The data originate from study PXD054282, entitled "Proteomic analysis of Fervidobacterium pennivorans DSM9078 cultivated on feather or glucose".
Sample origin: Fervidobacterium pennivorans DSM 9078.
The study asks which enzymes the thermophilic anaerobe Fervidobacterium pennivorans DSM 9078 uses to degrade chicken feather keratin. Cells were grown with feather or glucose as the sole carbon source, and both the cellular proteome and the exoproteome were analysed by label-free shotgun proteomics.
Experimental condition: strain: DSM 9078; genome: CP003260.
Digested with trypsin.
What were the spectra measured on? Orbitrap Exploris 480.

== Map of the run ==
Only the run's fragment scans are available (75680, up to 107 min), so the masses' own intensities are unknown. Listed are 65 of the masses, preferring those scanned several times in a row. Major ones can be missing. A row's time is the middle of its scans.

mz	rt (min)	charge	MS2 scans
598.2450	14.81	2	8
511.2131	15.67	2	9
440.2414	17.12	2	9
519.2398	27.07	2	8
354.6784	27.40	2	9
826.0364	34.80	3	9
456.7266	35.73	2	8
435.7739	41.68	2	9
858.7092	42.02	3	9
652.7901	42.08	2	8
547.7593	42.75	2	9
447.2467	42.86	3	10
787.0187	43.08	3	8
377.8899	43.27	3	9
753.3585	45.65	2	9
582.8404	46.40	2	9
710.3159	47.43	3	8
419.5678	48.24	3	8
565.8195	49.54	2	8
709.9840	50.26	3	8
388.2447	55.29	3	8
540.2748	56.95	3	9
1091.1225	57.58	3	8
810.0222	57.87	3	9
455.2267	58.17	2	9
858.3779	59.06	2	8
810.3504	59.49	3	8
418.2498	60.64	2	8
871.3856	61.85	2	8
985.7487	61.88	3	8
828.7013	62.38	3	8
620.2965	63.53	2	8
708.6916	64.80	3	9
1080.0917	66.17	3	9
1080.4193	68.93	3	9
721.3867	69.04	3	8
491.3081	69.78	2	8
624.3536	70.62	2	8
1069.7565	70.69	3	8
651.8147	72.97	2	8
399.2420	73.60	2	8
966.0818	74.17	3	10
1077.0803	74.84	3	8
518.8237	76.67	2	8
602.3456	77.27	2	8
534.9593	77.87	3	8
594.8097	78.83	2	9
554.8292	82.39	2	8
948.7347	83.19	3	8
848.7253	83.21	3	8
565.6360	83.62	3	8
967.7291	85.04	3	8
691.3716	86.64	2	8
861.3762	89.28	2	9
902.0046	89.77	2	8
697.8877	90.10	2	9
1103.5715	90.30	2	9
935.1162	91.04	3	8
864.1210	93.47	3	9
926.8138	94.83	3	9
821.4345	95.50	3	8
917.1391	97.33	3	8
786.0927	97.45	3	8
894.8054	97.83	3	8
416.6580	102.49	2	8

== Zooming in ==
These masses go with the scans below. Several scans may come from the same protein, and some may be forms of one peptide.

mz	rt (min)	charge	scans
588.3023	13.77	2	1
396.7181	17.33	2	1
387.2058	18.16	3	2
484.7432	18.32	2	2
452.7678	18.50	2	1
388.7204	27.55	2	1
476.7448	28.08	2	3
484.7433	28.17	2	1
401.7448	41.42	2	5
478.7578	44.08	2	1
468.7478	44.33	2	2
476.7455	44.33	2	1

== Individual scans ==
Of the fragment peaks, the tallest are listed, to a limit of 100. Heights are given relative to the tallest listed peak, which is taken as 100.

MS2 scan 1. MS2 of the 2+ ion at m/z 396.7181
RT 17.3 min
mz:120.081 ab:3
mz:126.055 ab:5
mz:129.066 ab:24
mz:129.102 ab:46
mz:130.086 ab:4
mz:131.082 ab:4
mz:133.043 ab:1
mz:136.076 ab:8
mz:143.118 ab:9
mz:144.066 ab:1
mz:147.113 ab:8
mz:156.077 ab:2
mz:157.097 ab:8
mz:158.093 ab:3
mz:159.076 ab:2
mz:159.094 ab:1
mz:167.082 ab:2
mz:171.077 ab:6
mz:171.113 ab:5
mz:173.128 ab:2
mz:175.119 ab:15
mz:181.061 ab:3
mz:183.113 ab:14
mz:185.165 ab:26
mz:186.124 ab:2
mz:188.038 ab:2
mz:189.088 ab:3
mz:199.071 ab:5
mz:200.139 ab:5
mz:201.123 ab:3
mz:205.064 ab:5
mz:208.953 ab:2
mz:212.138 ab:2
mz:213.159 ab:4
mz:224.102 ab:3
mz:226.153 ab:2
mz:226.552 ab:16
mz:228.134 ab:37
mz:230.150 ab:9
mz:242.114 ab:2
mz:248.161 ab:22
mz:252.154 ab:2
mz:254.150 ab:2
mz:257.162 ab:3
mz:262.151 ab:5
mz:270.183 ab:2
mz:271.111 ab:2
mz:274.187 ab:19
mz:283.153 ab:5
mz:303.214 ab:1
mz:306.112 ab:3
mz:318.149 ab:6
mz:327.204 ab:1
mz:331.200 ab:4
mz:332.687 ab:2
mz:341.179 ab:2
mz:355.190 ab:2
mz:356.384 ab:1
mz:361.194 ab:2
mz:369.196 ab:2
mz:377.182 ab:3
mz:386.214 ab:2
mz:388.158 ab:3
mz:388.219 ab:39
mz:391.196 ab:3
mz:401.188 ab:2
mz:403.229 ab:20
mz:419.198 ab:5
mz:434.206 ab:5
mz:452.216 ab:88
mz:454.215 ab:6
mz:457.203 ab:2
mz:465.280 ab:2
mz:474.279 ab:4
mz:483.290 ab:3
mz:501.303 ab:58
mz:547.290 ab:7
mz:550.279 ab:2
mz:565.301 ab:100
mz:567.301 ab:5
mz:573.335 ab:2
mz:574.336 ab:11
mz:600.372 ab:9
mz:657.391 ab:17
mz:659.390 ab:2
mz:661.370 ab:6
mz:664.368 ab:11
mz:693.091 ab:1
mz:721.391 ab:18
Labelled peaks: 129.066 (b2) | 129.102 (y1-H2O) | 130.086 (y1-NH3) | 143.118 (int(IG-CO)) | 147.113 (y1) | 157.097 (int(GV)) | 171.113 (int(IG)) | 185.165 (int(VI-CO)) | 200.139 (a3) | 205.064 (int(GM(ox))) | 213.159 (int(VI)) | 228.134 (b3) | 230.150 (y2-H2O) | 248.161 (y2) | 270.183 (int(GVI)) | 283.153 (y5 2+) | 306.112 (int(GM(ox)T)) | 318.149 (int(IGM(ox))) | 327.204 (int(GVIG)) | 331.200 (y3-CH4SO) | 332.687 (y6 2+) | 377.182 (y3-H2O) | 388.219 (y4-CH4SO) | 419.198 (int(IGM(ox)T)) | 434.206 (y4-H2O) | 452.216 (y4) | 501.303 (y5-CH4SO) | 547.290 (y5-H2O) | 565.301 (y5) | 600.372 (y6-CH4SO) | 657.391 (y7-CH4SO) | 664.368 (y6) | 721.391 (y7)
Best hit: AGVIGM(ox)TK
Estimated confidence: very high, 99%
Source protein: Ketoreductase domain-containing protein (Ferpe_0221, H9UA29)

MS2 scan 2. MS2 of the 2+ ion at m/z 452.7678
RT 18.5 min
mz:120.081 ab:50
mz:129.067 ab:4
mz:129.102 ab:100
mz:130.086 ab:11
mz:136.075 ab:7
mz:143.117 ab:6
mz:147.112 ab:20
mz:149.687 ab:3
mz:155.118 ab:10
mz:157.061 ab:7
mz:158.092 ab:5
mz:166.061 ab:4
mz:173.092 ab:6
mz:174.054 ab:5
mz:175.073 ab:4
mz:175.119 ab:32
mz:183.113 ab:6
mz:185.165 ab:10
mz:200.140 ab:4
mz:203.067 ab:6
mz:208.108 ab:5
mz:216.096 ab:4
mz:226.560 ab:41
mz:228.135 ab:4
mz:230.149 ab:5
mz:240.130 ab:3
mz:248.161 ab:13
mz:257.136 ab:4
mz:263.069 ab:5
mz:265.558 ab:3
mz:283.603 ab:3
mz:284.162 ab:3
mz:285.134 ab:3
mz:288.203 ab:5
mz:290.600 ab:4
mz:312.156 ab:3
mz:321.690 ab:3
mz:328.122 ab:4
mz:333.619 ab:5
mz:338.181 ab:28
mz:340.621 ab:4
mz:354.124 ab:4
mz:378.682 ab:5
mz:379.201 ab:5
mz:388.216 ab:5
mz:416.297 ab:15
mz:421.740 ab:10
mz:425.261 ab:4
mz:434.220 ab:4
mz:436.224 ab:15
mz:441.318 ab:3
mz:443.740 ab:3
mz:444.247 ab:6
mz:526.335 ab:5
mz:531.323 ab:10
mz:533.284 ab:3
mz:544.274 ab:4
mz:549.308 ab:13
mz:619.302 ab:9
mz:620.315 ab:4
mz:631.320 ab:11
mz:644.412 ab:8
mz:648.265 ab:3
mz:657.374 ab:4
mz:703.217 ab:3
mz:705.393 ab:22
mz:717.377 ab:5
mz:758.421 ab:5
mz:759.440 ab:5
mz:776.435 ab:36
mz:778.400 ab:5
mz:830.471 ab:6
Labelled peaks: 129.102 (y1-H2O) | 130.086 (y1-NH3) | 147.112 (y1) | 183.113 (b2-NH3) | 200.140 (b2) | 228.135 (int(AGV)) | 230.149 (y2-H2O) | 240.130 (b3-NH3) | 248.161 (y2) | 379.201 (y3) | 436.224 (y4) | 444.247 (precursor-NH3 2+) | 526.335 (b6) | 549.308 (y5) | 657.374 (b7) | 705.393 (y7) | 758.421 (b8) | 776.435 (y8)
Best hit: KAGVIGMTK
Estimated confidence: very high, 99%
Source protein: Ketoreductase domain-containing protein (Ferpe_0221, H9UA29)

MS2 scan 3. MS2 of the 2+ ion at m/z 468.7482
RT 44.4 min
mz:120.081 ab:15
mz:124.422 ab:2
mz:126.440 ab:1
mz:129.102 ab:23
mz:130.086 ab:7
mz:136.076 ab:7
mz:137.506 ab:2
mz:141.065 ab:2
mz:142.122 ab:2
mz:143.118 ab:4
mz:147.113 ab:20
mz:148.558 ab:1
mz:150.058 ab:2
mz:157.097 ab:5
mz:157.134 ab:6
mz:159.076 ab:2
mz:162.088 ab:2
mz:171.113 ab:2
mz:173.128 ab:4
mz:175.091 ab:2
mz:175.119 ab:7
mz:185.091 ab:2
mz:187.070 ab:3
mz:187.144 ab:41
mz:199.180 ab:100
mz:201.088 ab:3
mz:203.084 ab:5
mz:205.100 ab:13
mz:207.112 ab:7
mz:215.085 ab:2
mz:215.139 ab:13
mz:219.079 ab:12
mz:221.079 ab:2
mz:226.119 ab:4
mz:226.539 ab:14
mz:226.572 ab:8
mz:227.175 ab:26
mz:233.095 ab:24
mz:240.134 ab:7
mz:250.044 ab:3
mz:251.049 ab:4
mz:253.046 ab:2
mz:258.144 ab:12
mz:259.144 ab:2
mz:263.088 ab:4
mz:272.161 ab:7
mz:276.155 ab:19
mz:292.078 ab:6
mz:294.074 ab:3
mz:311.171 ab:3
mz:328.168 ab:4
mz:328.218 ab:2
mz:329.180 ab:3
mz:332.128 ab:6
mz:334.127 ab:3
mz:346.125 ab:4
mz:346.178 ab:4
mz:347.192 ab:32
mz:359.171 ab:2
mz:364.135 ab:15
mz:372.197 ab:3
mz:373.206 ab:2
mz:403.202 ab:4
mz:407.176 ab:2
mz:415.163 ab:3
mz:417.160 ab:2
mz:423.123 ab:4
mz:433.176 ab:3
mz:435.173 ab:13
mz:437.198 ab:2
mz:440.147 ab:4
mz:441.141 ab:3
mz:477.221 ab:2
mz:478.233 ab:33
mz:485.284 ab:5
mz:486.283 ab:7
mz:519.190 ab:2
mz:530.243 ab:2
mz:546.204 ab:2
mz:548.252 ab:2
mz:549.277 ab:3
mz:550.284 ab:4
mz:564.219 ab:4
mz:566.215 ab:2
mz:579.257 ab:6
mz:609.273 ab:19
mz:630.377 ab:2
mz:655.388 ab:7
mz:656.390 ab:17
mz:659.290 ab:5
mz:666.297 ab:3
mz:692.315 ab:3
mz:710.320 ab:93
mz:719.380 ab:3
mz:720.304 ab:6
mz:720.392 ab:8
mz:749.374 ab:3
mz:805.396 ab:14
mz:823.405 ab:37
Labelled peaks: 129.102 (y1-H2O) | 130.086 (y1-NH3) | 147.113 (y1) | 175.091 (int(MA-CO)) | 187.144 (int(LT-CO)) | 199.180 (a2) | 201.088 (int(AE)) | 203.084 (int(MA)) | 205.100 (int(TM-CO)) | 215.085 (int(TM-H2O)) | 215.139 (int(LT)) | 227.175 (b2) | 233.095 (int(TM)) | 258.144 (y2-H2O) | 263.088 (int(MM)) | 276.155 (y2) | 328.168 (int(LTM-H2O)) | 329.180 (y3-H2O) | 332.128 (int(MAE)) | 334.127 (int(MMA)) | 346.125 (int(TMM-H2O)) | 346.178 (int(LTM)) | 347.192 (y3) | 364.135 (int(TMM)) | 403.202 (y7-H2O 2+) | 435.173 (int(TMMA)) | 477.221 (int(LTMM)) | 478.233 (y4) | 609.273 (y5) | 692.315 (y6-H2O) | 710.320 (y6) | 805.396 (y7-H2O) | 823.405 (y7)
Best hit: ILTMMAEK
Estimated confidence: very high, 99%
Source protein: Ketoreductase domain-containing protein (Ferpe_0221, H9UA29)

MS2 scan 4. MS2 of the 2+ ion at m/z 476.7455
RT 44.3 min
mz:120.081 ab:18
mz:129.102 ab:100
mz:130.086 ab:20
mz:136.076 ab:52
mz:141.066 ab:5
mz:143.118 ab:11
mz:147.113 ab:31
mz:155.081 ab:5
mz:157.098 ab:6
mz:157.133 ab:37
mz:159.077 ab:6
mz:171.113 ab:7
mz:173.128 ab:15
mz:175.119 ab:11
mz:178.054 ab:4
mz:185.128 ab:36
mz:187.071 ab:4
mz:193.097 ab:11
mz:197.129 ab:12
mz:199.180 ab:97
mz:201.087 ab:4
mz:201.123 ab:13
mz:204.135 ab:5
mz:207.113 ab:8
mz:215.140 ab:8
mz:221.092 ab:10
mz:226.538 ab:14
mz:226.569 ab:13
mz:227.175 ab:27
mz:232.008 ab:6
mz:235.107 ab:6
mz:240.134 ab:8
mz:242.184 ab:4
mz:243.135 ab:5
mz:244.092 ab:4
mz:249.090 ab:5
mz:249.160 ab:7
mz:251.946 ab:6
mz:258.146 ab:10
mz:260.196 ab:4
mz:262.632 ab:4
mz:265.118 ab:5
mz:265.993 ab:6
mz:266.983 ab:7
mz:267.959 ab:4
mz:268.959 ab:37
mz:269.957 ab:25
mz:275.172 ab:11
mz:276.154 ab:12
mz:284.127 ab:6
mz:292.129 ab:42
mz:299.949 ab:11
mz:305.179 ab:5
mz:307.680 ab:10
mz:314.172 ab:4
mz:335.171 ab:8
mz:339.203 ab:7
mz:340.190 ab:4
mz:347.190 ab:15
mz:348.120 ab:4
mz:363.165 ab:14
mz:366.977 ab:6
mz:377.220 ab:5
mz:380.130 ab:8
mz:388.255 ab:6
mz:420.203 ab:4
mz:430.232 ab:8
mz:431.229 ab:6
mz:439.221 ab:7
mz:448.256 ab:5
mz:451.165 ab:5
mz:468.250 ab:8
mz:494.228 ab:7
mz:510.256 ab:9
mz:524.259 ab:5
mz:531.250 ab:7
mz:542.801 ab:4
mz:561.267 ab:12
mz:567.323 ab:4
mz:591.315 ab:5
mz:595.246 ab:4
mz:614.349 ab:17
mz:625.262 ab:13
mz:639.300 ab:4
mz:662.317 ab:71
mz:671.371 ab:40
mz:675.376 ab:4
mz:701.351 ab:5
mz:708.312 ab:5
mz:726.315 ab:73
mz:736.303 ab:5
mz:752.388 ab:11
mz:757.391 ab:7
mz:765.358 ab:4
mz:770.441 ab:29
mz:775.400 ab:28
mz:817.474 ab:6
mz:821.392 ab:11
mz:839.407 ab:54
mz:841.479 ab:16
Against scan 3, the neutral mass is about 15.99 Da heavier. Shared peaks include that scan's b2, y1, y2 and y3. Shifted by that mass: that scan's y4 to 494.228, y5 to 625.262, y6 to 726.315, y7 to 839.407.
Labelled peaks: 129.102 (y1-H2O) | 130.086 (y1-NH3) | 147.113 (y1) | 199.180 (a2) | 227.175 (b2) | 258.146 (y2-H2O) | 276.154 (y2) | 347.190 (y3) | 348.120 (int(M(ox)AE)) | 380.130 (int(TMM(ox))) | 420.203 (y7 2+) | 430.232 (y4-CH4SO) | 451.165 (int(TMM(ox)A)) | 494.228 (y4) | 561.267 (y5-CH4SO) | 625.262 (y5) | 662.317 (y6-CH4SO) | 708.312 (y6-H2O) | 726.315 (y6) | 775.400 (y7-CH4SO) | 821.392 (y7-H2O) | 839.407 (y7)
Best hit: ILTMM(ox)AEK
Estimated confidence: high, 95%
Source protein: Ketoreductase domain-containing protein (Ferpe_0221, H9UA29)

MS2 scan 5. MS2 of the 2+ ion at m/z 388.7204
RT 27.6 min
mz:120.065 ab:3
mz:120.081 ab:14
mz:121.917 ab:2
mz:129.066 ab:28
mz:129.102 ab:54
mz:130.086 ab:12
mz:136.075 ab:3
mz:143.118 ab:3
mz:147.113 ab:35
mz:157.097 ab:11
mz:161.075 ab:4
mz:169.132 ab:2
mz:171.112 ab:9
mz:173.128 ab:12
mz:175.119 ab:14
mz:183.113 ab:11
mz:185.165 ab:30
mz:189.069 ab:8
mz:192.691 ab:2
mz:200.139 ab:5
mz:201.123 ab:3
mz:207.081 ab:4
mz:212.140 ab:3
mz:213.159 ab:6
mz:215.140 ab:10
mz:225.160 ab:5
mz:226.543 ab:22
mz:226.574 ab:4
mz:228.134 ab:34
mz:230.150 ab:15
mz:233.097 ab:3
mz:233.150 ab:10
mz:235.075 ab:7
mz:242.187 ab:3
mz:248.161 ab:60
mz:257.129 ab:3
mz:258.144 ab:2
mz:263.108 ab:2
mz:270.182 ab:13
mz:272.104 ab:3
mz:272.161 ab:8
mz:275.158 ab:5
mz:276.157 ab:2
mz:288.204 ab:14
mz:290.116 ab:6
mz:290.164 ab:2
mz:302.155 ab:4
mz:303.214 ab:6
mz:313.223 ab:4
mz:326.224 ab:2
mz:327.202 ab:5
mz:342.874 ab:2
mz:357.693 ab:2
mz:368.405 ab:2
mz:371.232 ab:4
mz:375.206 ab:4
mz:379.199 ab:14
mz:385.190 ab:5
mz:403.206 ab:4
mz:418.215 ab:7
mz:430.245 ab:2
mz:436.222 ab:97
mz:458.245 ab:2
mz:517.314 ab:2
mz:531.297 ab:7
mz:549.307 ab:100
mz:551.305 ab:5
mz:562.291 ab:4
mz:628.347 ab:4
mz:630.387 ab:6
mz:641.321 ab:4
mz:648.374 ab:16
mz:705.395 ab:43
Compared with scan 1, the neutral mass is about 16.00 Da lighter. Recurring here: that scan's b2, b3, y1 and y2. Moved by the same mass, divided by the ion's charge: that scan's y4 to 436.222, y5 to 549.307, y5 2+ to 275.158, y6 to 648.374, y7 to 705.395.
Labelled peaks: 129.066 (b2) | 129.102 (y1-H2O) | 130.086 (y1-NH3) | 143.118 (int(IG-CO)) | 147.113 (y1) | 157.097 (int(GV)) | 161.075 (int(GM-CO)) | 171.112 (int(IG)) | 185.165 (int(VI-CO)) | 189.069 (int(GM)) | 200.139 (a3) | 213.159 (int(VI)) | 228.134 (b3) | 230.150 (y2-H2O) | 233.097 (int(MT)) | 248.161 (y2) | 270.182 (int(GVI)) | 272.104 (int(GMT-H2O)) | 275.158 (y5 2+) | 290.116 (int(GMT)) | 302.155 (int(IGM)) | 327.202 (int(GVIG)) | 379.199 (y3) | 418.215 (y4-H2O) | 436.222 (y4) | 531.297 (y5-H2O) | 549.307 (y5) | 648.374 (y6) | 705.395 (y7)
Best hit: AGVIGMTK
Estimated confidence: very high, 99%
Source protein: Ketoreductase domain-containing protein (Ferpe_0221, H9UA29)

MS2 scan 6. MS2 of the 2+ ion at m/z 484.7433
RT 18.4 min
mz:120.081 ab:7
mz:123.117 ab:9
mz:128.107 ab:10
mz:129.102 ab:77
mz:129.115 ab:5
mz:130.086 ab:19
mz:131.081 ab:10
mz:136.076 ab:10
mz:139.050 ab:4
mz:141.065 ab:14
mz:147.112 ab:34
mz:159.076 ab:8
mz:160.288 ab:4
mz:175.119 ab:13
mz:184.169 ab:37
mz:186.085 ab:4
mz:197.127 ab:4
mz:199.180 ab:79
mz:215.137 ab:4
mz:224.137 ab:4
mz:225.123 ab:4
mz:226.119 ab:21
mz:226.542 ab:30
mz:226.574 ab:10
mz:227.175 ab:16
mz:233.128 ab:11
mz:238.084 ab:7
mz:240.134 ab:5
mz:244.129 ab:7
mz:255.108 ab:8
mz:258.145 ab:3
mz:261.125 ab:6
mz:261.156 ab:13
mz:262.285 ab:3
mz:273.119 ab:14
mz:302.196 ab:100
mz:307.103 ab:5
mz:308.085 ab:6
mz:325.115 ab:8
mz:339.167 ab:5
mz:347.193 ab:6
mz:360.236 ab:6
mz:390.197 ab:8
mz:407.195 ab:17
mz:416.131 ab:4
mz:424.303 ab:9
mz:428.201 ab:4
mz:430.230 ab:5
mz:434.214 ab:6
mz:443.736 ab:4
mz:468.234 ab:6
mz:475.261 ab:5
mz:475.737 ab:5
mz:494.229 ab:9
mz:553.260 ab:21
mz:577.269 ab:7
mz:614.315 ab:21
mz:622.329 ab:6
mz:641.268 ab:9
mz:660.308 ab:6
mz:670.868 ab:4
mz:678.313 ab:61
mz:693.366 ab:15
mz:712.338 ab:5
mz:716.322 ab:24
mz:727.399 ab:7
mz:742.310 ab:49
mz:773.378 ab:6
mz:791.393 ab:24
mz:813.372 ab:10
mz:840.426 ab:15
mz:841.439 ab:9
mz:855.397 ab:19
Against scan 4, this peptide measures about 16.00 Da heavier. Shared peaks include that scan's b2, y1, y3 and y4. Moved by the same mass, divided by the ion's charge: scan 4's y5 to 641.268, y6 to 742.310, y7 to 855.397, y7 2+ to 428.201.
Labelled peaks: 129.102 (y1-H2O) | 130.086 (y1-NH3) | 147.112 (y1) | 199.180 (a2) | 227.175 (b2) | 258.145 (y2-H2O) | 347.193 (y3) | 428.201 (y7 2+) | 430.230 (y4-CH4SO) | 475.261 (b4) | 475.737 (precursor-H2O 2+) | 494.229 (y4) | 577.269 (y5-CH4SO) | 641.268 (y5) | 678.313 (y6-CH4SO) | 742.310 (y6) | 791.393 (y7-CH4SO) | 855.397 (y7)
Best hit: ILTM(ox)M(ox)AEK
Estimated confidence: very high, 99%
Source protein: Ketoreductase domain-containing protein (Ferpe_0221, H9UA29)

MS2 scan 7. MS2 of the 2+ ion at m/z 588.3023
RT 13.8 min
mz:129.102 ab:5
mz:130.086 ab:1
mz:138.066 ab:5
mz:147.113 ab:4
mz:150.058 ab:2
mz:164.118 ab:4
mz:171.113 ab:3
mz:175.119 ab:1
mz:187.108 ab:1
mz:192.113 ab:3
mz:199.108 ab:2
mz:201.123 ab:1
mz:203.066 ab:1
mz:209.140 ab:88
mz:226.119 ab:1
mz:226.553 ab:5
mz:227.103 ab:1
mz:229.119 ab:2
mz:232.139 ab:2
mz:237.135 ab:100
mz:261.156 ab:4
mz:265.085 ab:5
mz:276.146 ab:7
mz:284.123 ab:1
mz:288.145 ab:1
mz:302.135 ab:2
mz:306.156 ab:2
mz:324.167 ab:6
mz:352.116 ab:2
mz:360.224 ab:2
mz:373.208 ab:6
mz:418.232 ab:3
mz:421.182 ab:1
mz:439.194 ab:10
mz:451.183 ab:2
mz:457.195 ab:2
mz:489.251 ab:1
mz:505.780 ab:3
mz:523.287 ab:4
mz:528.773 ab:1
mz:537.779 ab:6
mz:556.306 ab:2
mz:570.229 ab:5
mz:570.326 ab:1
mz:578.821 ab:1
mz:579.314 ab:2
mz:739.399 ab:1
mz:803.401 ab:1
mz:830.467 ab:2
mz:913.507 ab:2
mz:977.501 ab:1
Labelled peaks: 129.102 (y1-H2O) | 130.086 (y1-NH3) | 147.113 (y1) | 171.113 (a2) | 199.108 (b2) | 373.208 (y3) | 489.251 (y8 2+) | 505.780 (y9-CH4SO 2+) | 528.773 (y9-H2O 2+) | 537.779 (y9 2+) | 556.306 (precursor-CH4SO 2+) | 739.399 (b7-CH4SO) | 803.401 (b7) | 830.467 (y7) | 977.501 (y8)
Best hit: TPM(ox)TEKVPEK
Estimated confidence: high, 90%
Source protein: Ketoreductase domain-containing protein (Ferpe_0221, H9UA29)

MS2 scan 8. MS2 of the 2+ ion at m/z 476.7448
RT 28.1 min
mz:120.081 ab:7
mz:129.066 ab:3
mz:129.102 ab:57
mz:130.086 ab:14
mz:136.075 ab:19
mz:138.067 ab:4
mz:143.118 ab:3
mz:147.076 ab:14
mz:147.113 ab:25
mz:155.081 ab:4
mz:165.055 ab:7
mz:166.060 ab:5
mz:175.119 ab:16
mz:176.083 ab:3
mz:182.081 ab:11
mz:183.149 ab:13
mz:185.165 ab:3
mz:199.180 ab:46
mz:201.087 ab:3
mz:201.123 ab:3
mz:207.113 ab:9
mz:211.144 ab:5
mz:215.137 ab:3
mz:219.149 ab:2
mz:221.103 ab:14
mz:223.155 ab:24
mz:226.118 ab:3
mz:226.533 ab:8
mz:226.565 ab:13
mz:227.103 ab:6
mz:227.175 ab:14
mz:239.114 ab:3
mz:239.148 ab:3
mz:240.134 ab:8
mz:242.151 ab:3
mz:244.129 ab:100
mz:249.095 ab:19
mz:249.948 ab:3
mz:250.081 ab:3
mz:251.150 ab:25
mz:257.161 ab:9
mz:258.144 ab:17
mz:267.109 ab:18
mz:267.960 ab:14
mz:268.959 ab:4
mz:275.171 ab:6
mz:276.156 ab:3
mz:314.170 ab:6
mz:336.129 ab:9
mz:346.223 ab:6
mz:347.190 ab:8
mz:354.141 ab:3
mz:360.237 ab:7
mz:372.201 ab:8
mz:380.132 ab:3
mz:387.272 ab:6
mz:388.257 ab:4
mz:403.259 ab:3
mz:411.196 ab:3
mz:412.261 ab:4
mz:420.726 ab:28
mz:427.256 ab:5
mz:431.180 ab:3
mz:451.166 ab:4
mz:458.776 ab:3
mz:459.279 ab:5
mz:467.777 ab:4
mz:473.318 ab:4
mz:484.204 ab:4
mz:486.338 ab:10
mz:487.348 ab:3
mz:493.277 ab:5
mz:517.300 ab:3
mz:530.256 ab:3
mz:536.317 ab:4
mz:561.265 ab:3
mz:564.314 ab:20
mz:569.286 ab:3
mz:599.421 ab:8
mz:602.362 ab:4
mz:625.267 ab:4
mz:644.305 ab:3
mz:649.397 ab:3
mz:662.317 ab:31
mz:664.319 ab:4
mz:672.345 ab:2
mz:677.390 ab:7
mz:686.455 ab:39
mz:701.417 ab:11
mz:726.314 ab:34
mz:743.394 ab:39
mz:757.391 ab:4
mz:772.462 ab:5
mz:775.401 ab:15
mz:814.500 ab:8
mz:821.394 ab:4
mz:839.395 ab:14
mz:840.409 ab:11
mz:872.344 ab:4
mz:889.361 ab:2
The same precursor as scan 4, but 16 min earlier. A modification may sit on another residue here, which would move the fragments between the two sites. The peaks in common include that scan's b2, y1, y2, y3, y5, y6 and y7.
Labelled peaks: 129.102 (y1-H2O) | 130.086 (y1-NH3) | 147.113 (y1) | 199.180 (a2) | 227.175 (b2) | 258.144 (y2-H2O) | 276.156 (y2) | 347.190 (y3) | 411.196 (y7-H2O 2+) | 561.265 (y5-CH4SO) | 625.267 (y5) | 662.317 (y6-CH4SO) | 726.314 (y6) | 775.401 (y7-CH4SO) | 821.394 (y7-H2O) | 839.395 (y7)
Best hit: ILTM(ox)MAEK
Estimated confidence: low, 55%
Alternatives: ILTMM(ox)AEK (low, 45%)
The doubt is over which residue is modified.
Source protein: Ketoreductase domain-containing protein (Ferpe_0221, H9UA29)
Probable second peptide in the scan: HLLEAIQK, charge 2, m/z 476.28; its peaks: 251.150 (b2) | 275.171 (y2) | 388.257 (y3) | 493.277 (b4) | 564.314 (b5) | 701.417 (y6) | 814.500 (y7)

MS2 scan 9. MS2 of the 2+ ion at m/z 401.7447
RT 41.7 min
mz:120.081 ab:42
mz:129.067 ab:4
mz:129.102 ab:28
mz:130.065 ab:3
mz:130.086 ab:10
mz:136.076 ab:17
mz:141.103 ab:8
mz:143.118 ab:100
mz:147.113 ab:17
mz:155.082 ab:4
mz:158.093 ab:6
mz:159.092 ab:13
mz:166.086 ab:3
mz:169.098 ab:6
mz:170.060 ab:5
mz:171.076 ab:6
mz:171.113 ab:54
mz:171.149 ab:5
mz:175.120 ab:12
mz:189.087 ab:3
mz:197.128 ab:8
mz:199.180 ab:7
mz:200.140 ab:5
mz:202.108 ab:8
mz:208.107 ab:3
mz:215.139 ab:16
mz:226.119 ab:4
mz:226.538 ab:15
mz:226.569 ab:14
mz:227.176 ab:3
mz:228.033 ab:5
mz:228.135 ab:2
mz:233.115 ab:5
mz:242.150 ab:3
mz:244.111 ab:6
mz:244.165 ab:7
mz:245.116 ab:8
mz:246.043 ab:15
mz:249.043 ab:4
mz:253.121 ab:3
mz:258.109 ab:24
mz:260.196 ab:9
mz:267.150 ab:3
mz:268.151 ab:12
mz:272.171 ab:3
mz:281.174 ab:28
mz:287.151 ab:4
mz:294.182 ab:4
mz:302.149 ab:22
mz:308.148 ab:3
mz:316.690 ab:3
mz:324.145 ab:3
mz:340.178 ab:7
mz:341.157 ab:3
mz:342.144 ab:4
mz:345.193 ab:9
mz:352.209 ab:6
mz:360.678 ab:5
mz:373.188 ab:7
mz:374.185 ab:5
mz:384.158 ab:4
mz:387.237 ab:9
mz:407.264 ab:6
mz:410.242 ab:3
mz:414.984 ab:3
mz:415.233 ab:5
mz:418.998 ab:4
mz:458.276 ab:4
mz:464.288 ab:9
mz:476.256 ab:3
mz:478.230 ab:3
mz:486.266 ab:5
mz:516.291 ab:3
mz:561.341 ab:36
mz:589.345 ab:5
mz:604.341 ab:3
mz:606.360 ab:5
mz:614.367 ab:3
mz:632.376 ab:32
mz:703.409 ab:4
Labelled peaks: 120.081 (imm(F)) | 129.102 (y1-H2O) | 130.086 (y1-NH3) | 141.103 (int(AP-CO)) | 143.118 (a2) | 147.113 (y1) | 155.082 (int(PG)) | 169.098 (int(AP)) | 171.113 (b2) | 226.119 (int(APG)) | 242.150 (b3) | 260.196 (y2) | 281.174 (y5 2+) | 302.149 (int(PGF)) | 316.690 (y6 2+) | 373.188 (int(APGF)) | 407.264 (y3) | 415.233 (int(PGFI)) | 464.288 (y4) | 561.341 (y5) | 632.376 (y6)
Best hit: AVAPGFIK
Estimated confidence: very high, 99%
Source protein: Ketoreductase domain-containing protein (Ferpe_0221, H9UA29)

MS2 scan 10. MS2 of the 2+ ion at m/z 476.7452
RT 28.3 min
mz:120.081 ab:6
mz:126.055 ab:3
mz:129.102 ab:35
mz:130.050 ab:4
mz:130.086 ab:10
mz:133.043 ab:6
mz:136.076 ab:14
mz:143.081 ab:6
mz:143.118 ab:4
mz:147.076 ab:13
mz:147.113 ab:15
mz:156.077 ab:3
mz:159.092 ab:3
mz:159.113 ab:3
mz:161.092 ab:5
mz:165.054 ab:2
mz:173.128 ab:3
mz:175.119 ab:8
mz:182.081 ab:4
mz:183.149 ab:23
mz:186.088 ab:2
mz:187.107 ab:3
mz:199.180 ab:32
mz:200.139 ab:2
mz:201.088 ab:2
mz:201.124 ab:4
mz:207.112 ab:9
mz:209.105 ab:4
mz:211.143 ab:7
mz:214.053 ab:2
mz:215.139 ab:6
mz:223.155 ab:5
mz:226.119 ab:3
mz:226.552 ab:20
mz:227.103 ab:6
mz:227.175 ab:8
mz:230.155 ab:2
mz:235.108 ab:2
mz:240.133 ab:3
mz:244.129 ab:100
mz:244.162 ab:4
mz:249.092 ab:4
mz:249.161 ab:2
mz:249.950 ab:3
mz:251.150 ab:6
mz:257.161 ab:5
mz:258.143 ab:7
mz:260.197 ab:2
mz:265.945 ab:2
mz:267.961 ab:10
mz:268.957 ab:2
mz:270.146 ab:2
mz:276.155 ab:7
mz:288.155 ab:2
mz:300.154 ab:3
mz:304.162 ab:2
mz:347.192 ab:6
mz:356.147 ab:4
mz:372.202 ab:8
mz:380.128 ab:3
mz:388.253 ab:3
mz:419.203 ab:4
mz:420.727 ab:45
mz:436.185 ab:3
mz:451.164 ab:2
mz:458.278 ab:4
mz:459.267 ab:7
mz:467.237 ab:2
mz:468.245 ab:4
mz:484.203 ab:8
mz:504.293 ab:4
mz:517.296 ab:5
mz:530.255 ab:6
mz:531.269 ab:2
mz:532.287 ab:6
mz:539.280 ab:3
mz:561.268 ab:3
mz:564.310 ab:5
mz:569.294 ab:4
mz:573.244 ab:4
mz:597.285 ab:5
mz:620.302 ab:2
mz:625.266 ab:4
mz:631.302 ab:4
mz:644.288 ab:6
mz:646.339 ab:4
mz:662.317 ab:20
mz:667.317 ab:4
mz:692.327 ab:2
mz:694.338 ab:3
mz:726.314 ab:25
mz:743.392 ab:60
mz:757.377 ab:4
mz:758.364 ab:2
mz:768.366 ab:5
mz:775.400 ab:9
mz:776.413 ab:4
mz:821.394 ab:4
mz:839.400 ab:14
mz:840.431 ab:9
Same precursor as scan 4, but 16 min earlier. The peaks in common include scan 4's b2, y1, y2, y3, y5, y6 and y7.
Labelled peaks: 129.102 (y1-H2O) | 130.086 (y1-NH3) | 147.113 (y1) | 199.180 (a2) | 227.175 (b2) | 258.143 (y2-H2O) | 276.155 (y2) | 347.192 (y3) | 459.267 (b4) | 561.268 (y5-CH4SO) | 625.266 (y5) | 662.317 (y6-CH4SO) | 726.314 (y6) | 775.400 (y7-CH4SO) | 821.394 (y7-H2O) | 839.400 (y7)
Best hit: ILTMM(ox)AEK
Estimated confidence: low, 60%
Alternatives: ILTM(ox)MAEK (low, 40%)
The doubt is over which residue is modified.
Source protein: Ketoreductase domain-containing protein (Ferpe_0221, H9UA29)

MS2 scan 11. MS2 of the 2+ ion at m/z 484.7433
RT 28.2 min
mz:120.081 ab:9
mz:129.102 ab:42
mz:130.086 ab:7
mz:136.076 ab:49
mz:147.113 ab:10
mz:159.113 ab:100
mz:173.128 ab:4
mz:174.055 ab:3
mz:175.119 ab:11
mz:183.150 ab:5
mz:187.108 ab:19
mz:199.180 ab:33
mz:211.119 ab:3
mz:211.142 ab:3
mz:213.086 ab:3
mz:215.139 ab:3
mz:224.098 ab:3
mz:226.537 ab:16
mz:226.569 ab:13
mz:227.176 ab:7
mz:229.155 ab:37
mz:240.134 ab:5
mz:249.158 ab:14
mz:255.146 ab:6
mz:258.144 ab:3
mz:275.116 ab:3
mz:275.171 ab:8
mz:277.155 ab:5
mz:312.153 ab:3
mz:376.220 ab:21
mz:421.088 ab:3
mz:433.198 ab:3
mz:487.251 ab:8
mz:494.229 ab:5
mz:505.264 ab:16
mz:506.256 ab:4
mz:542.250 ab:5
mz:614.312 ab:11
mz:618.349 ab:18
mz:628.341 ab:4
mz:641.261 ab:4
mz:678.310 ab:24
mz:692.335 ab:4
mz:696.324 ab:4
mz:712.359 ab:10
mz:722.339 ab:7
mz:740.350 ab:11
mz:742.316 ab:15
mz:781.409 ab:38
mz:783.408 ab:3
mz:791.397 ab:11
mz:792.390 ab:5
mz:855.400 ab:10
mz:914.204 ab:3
Same precursor as scan 6, but 10 min later. Recurring here: that scan's b2, y1, y4, y5, y6 and y7.
Labelled peaks: 129.102 (y1-H2O) | 130.086 (y1-NH3) | 147.113 (y1) | 199.180 (a2) | 227.176 (b2) | 258.144 (y2-H2O) | 494.229 (y4) | 641.261 (y5) | 678.310 (y6-CH4SO) | 742.316 (y6) | 791.397 (y7-CH4SO) | 855.400 (y7)
Best hit: ILTM(ox)M(ox)AEK
Estimated confidence: high, 90%
Source protein: Ketoreductase domain-containing protein (Ferpe_0221, H9UA29)

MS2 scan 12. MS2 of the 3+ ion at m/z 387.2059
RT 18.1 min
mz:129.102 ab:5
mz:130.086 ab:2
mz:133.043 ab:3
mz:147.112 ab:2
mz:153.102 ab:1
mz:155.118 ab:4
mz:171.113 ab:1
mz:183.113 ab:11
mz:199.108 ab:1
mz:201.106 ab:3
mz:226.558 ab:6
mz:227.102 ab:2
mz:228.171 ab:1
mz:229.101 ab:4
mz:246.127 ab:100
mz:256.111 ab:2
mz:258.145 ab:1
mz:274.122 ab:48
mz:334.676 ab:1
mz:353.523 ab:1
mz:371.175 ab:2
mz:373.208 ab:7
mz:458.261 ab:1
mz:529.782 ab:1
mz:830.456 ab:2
Against scan 7, the neutral mass is about 15.99 Da lighter. Recurring here: scan 7's b2, y1, y3 and y7. Shifted by that mass, divided by the ion's charge: that scan's y9 2+ to 529.782.
Labelled peaks: 129.102 (y1-H2O) | 130.086 (y1-NH3) | 147.112 (y1) | 171.113 (a2) | 199.108 (b2) | 258.145 (y2-H2O) | 353.523 (y9 3+) | 373.208 (y3) | 529.782 (y9 2+) | 830.456 (y7)
Best hit: TPMTEKVPEK
Estimated confidence: high, 90%
Source protein: Ketoreductase domain-containing protein (Ferpe_0221, H9UA29)

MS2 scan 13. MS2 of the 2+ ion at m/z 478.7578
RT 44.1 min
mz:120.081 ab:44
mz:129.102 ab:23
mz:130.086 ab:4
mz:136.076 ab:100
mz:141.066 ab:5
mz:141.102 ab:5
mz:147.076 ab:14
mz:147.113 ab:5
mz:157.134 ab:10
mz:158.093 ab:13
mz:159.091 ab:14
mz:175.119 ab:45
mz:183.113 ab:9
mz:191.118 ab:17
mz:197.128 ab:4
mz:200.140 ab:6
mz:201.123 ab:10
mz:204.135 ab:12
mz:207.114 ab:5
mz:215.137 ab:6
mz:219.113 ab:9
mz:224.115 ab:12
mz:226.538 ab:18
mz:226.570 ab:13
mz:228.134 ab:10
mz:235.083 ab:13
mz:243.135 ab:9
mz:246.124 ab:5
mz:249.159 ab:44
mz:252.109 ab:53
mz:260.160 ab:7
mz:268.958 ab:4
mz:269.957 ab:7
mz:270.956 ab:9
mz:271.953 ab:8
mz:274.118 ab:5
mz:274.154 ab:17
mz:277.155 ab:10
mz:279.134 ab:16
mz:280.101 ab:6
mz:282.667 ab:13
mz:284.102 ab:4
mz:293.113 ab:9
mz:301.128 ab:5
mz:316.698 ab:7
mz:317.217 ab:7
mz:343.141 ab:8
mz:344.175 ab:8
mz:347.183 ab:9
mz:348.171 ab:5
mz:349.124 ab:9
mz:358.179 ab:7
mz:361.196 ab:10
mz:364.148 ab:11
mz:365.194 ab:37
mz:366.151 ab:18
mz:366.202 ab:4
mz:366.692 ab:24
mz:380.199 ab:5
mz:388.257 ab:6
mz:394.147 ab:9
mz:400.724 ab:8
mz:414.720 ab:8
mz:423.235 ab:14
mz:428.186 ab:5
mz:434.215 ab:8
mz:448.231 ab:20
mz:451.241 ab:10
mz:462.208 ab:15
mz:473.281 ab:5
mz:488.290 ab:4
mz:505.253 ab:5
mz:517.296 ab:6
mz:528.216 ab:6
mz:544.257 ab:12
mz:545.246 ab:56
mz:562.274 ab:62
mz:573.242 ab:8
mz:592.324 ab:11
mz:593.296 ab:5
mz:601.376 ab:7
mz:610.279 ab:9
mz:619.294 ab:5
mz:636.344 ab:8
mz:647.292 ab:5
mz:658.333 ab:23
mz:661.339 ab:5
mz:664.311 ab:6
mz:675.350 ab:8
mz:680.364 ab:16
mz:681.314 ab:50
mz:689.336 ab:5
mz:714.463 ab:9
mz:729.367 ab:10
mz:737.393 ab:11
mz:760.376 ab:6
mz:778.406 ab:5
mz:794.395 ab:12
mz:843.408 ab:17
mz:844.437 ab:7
Labelled peaks: 129.102 (y1-H2O) | 130.086 (y1-NH3) | 136.076 (imm(Y)) | 147.113 (y1) | 204.135 (y2) | 249.159 (a2) | 277.155 (b2) | 317.217 (y3) | 388.257 (y4) | 517.296 (y5) | 680.364 (y6)
Best hit: IYYEALGK
Estimated confidence: very high, 99%
Source protein: CRISPR-associated endonuclease Cas1 (cas1, H9UDM9)

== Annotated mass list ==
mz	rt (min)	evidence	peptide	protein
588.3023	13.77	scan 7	TPM(ox)TEKVPEK	Ketoreductase domain-containing protein (H9UA29)
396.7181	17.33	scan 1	AGVIGM(ox)TK	Ketoreductase domain-containing protein (H9UA29)
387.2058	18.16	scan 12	TPMTEKVPEK	Ketoreductase domain-containing protein (H9UA29)
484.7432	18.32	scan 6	ILTM(ox)M(ox)AEK	Ketoreductase domain-containing protein (H9UA29)
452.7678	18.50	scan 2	KAGVIGMTK	Ketoreductase domain-containing protein (H9UA29)
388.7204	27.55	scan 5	AGVIGMTK	Ketoreductase domain-containing protein (H9UA29)
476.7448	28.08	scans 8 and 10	ILTMM(ox)AEK (site uncertain)	Ketoreductase domain-containing protein (H9UA29)
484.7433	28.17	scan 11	ILTM(ox)M(ox)AEK	Ketoreductase domain-containing protein (H9UA29)
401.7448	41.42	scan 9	AVAPGFIK	Ketoreductase domain-containing protein (H9UA29)
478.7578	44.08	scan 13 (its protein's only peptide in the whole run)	IYYEALGK	cas1 (rests on one peptide)
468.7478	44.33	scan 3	ILTMMAEK	Ketoreductase domain-containing protein (H9UA29)
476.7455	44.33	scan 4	ILTMM(ox)AEK	Ketoreductase domain-containing protein (H9UA29)

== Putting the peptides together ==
- Scans 1, 2, 3, 4, 5, 6, 7, 8, 9, 10, 11 and 12: 5 peptides of Ketoreductase domain-containing protein (Ferpe_0221, H9UA29). These scans cover residues 149-157 and 174-199 of its 239 residues.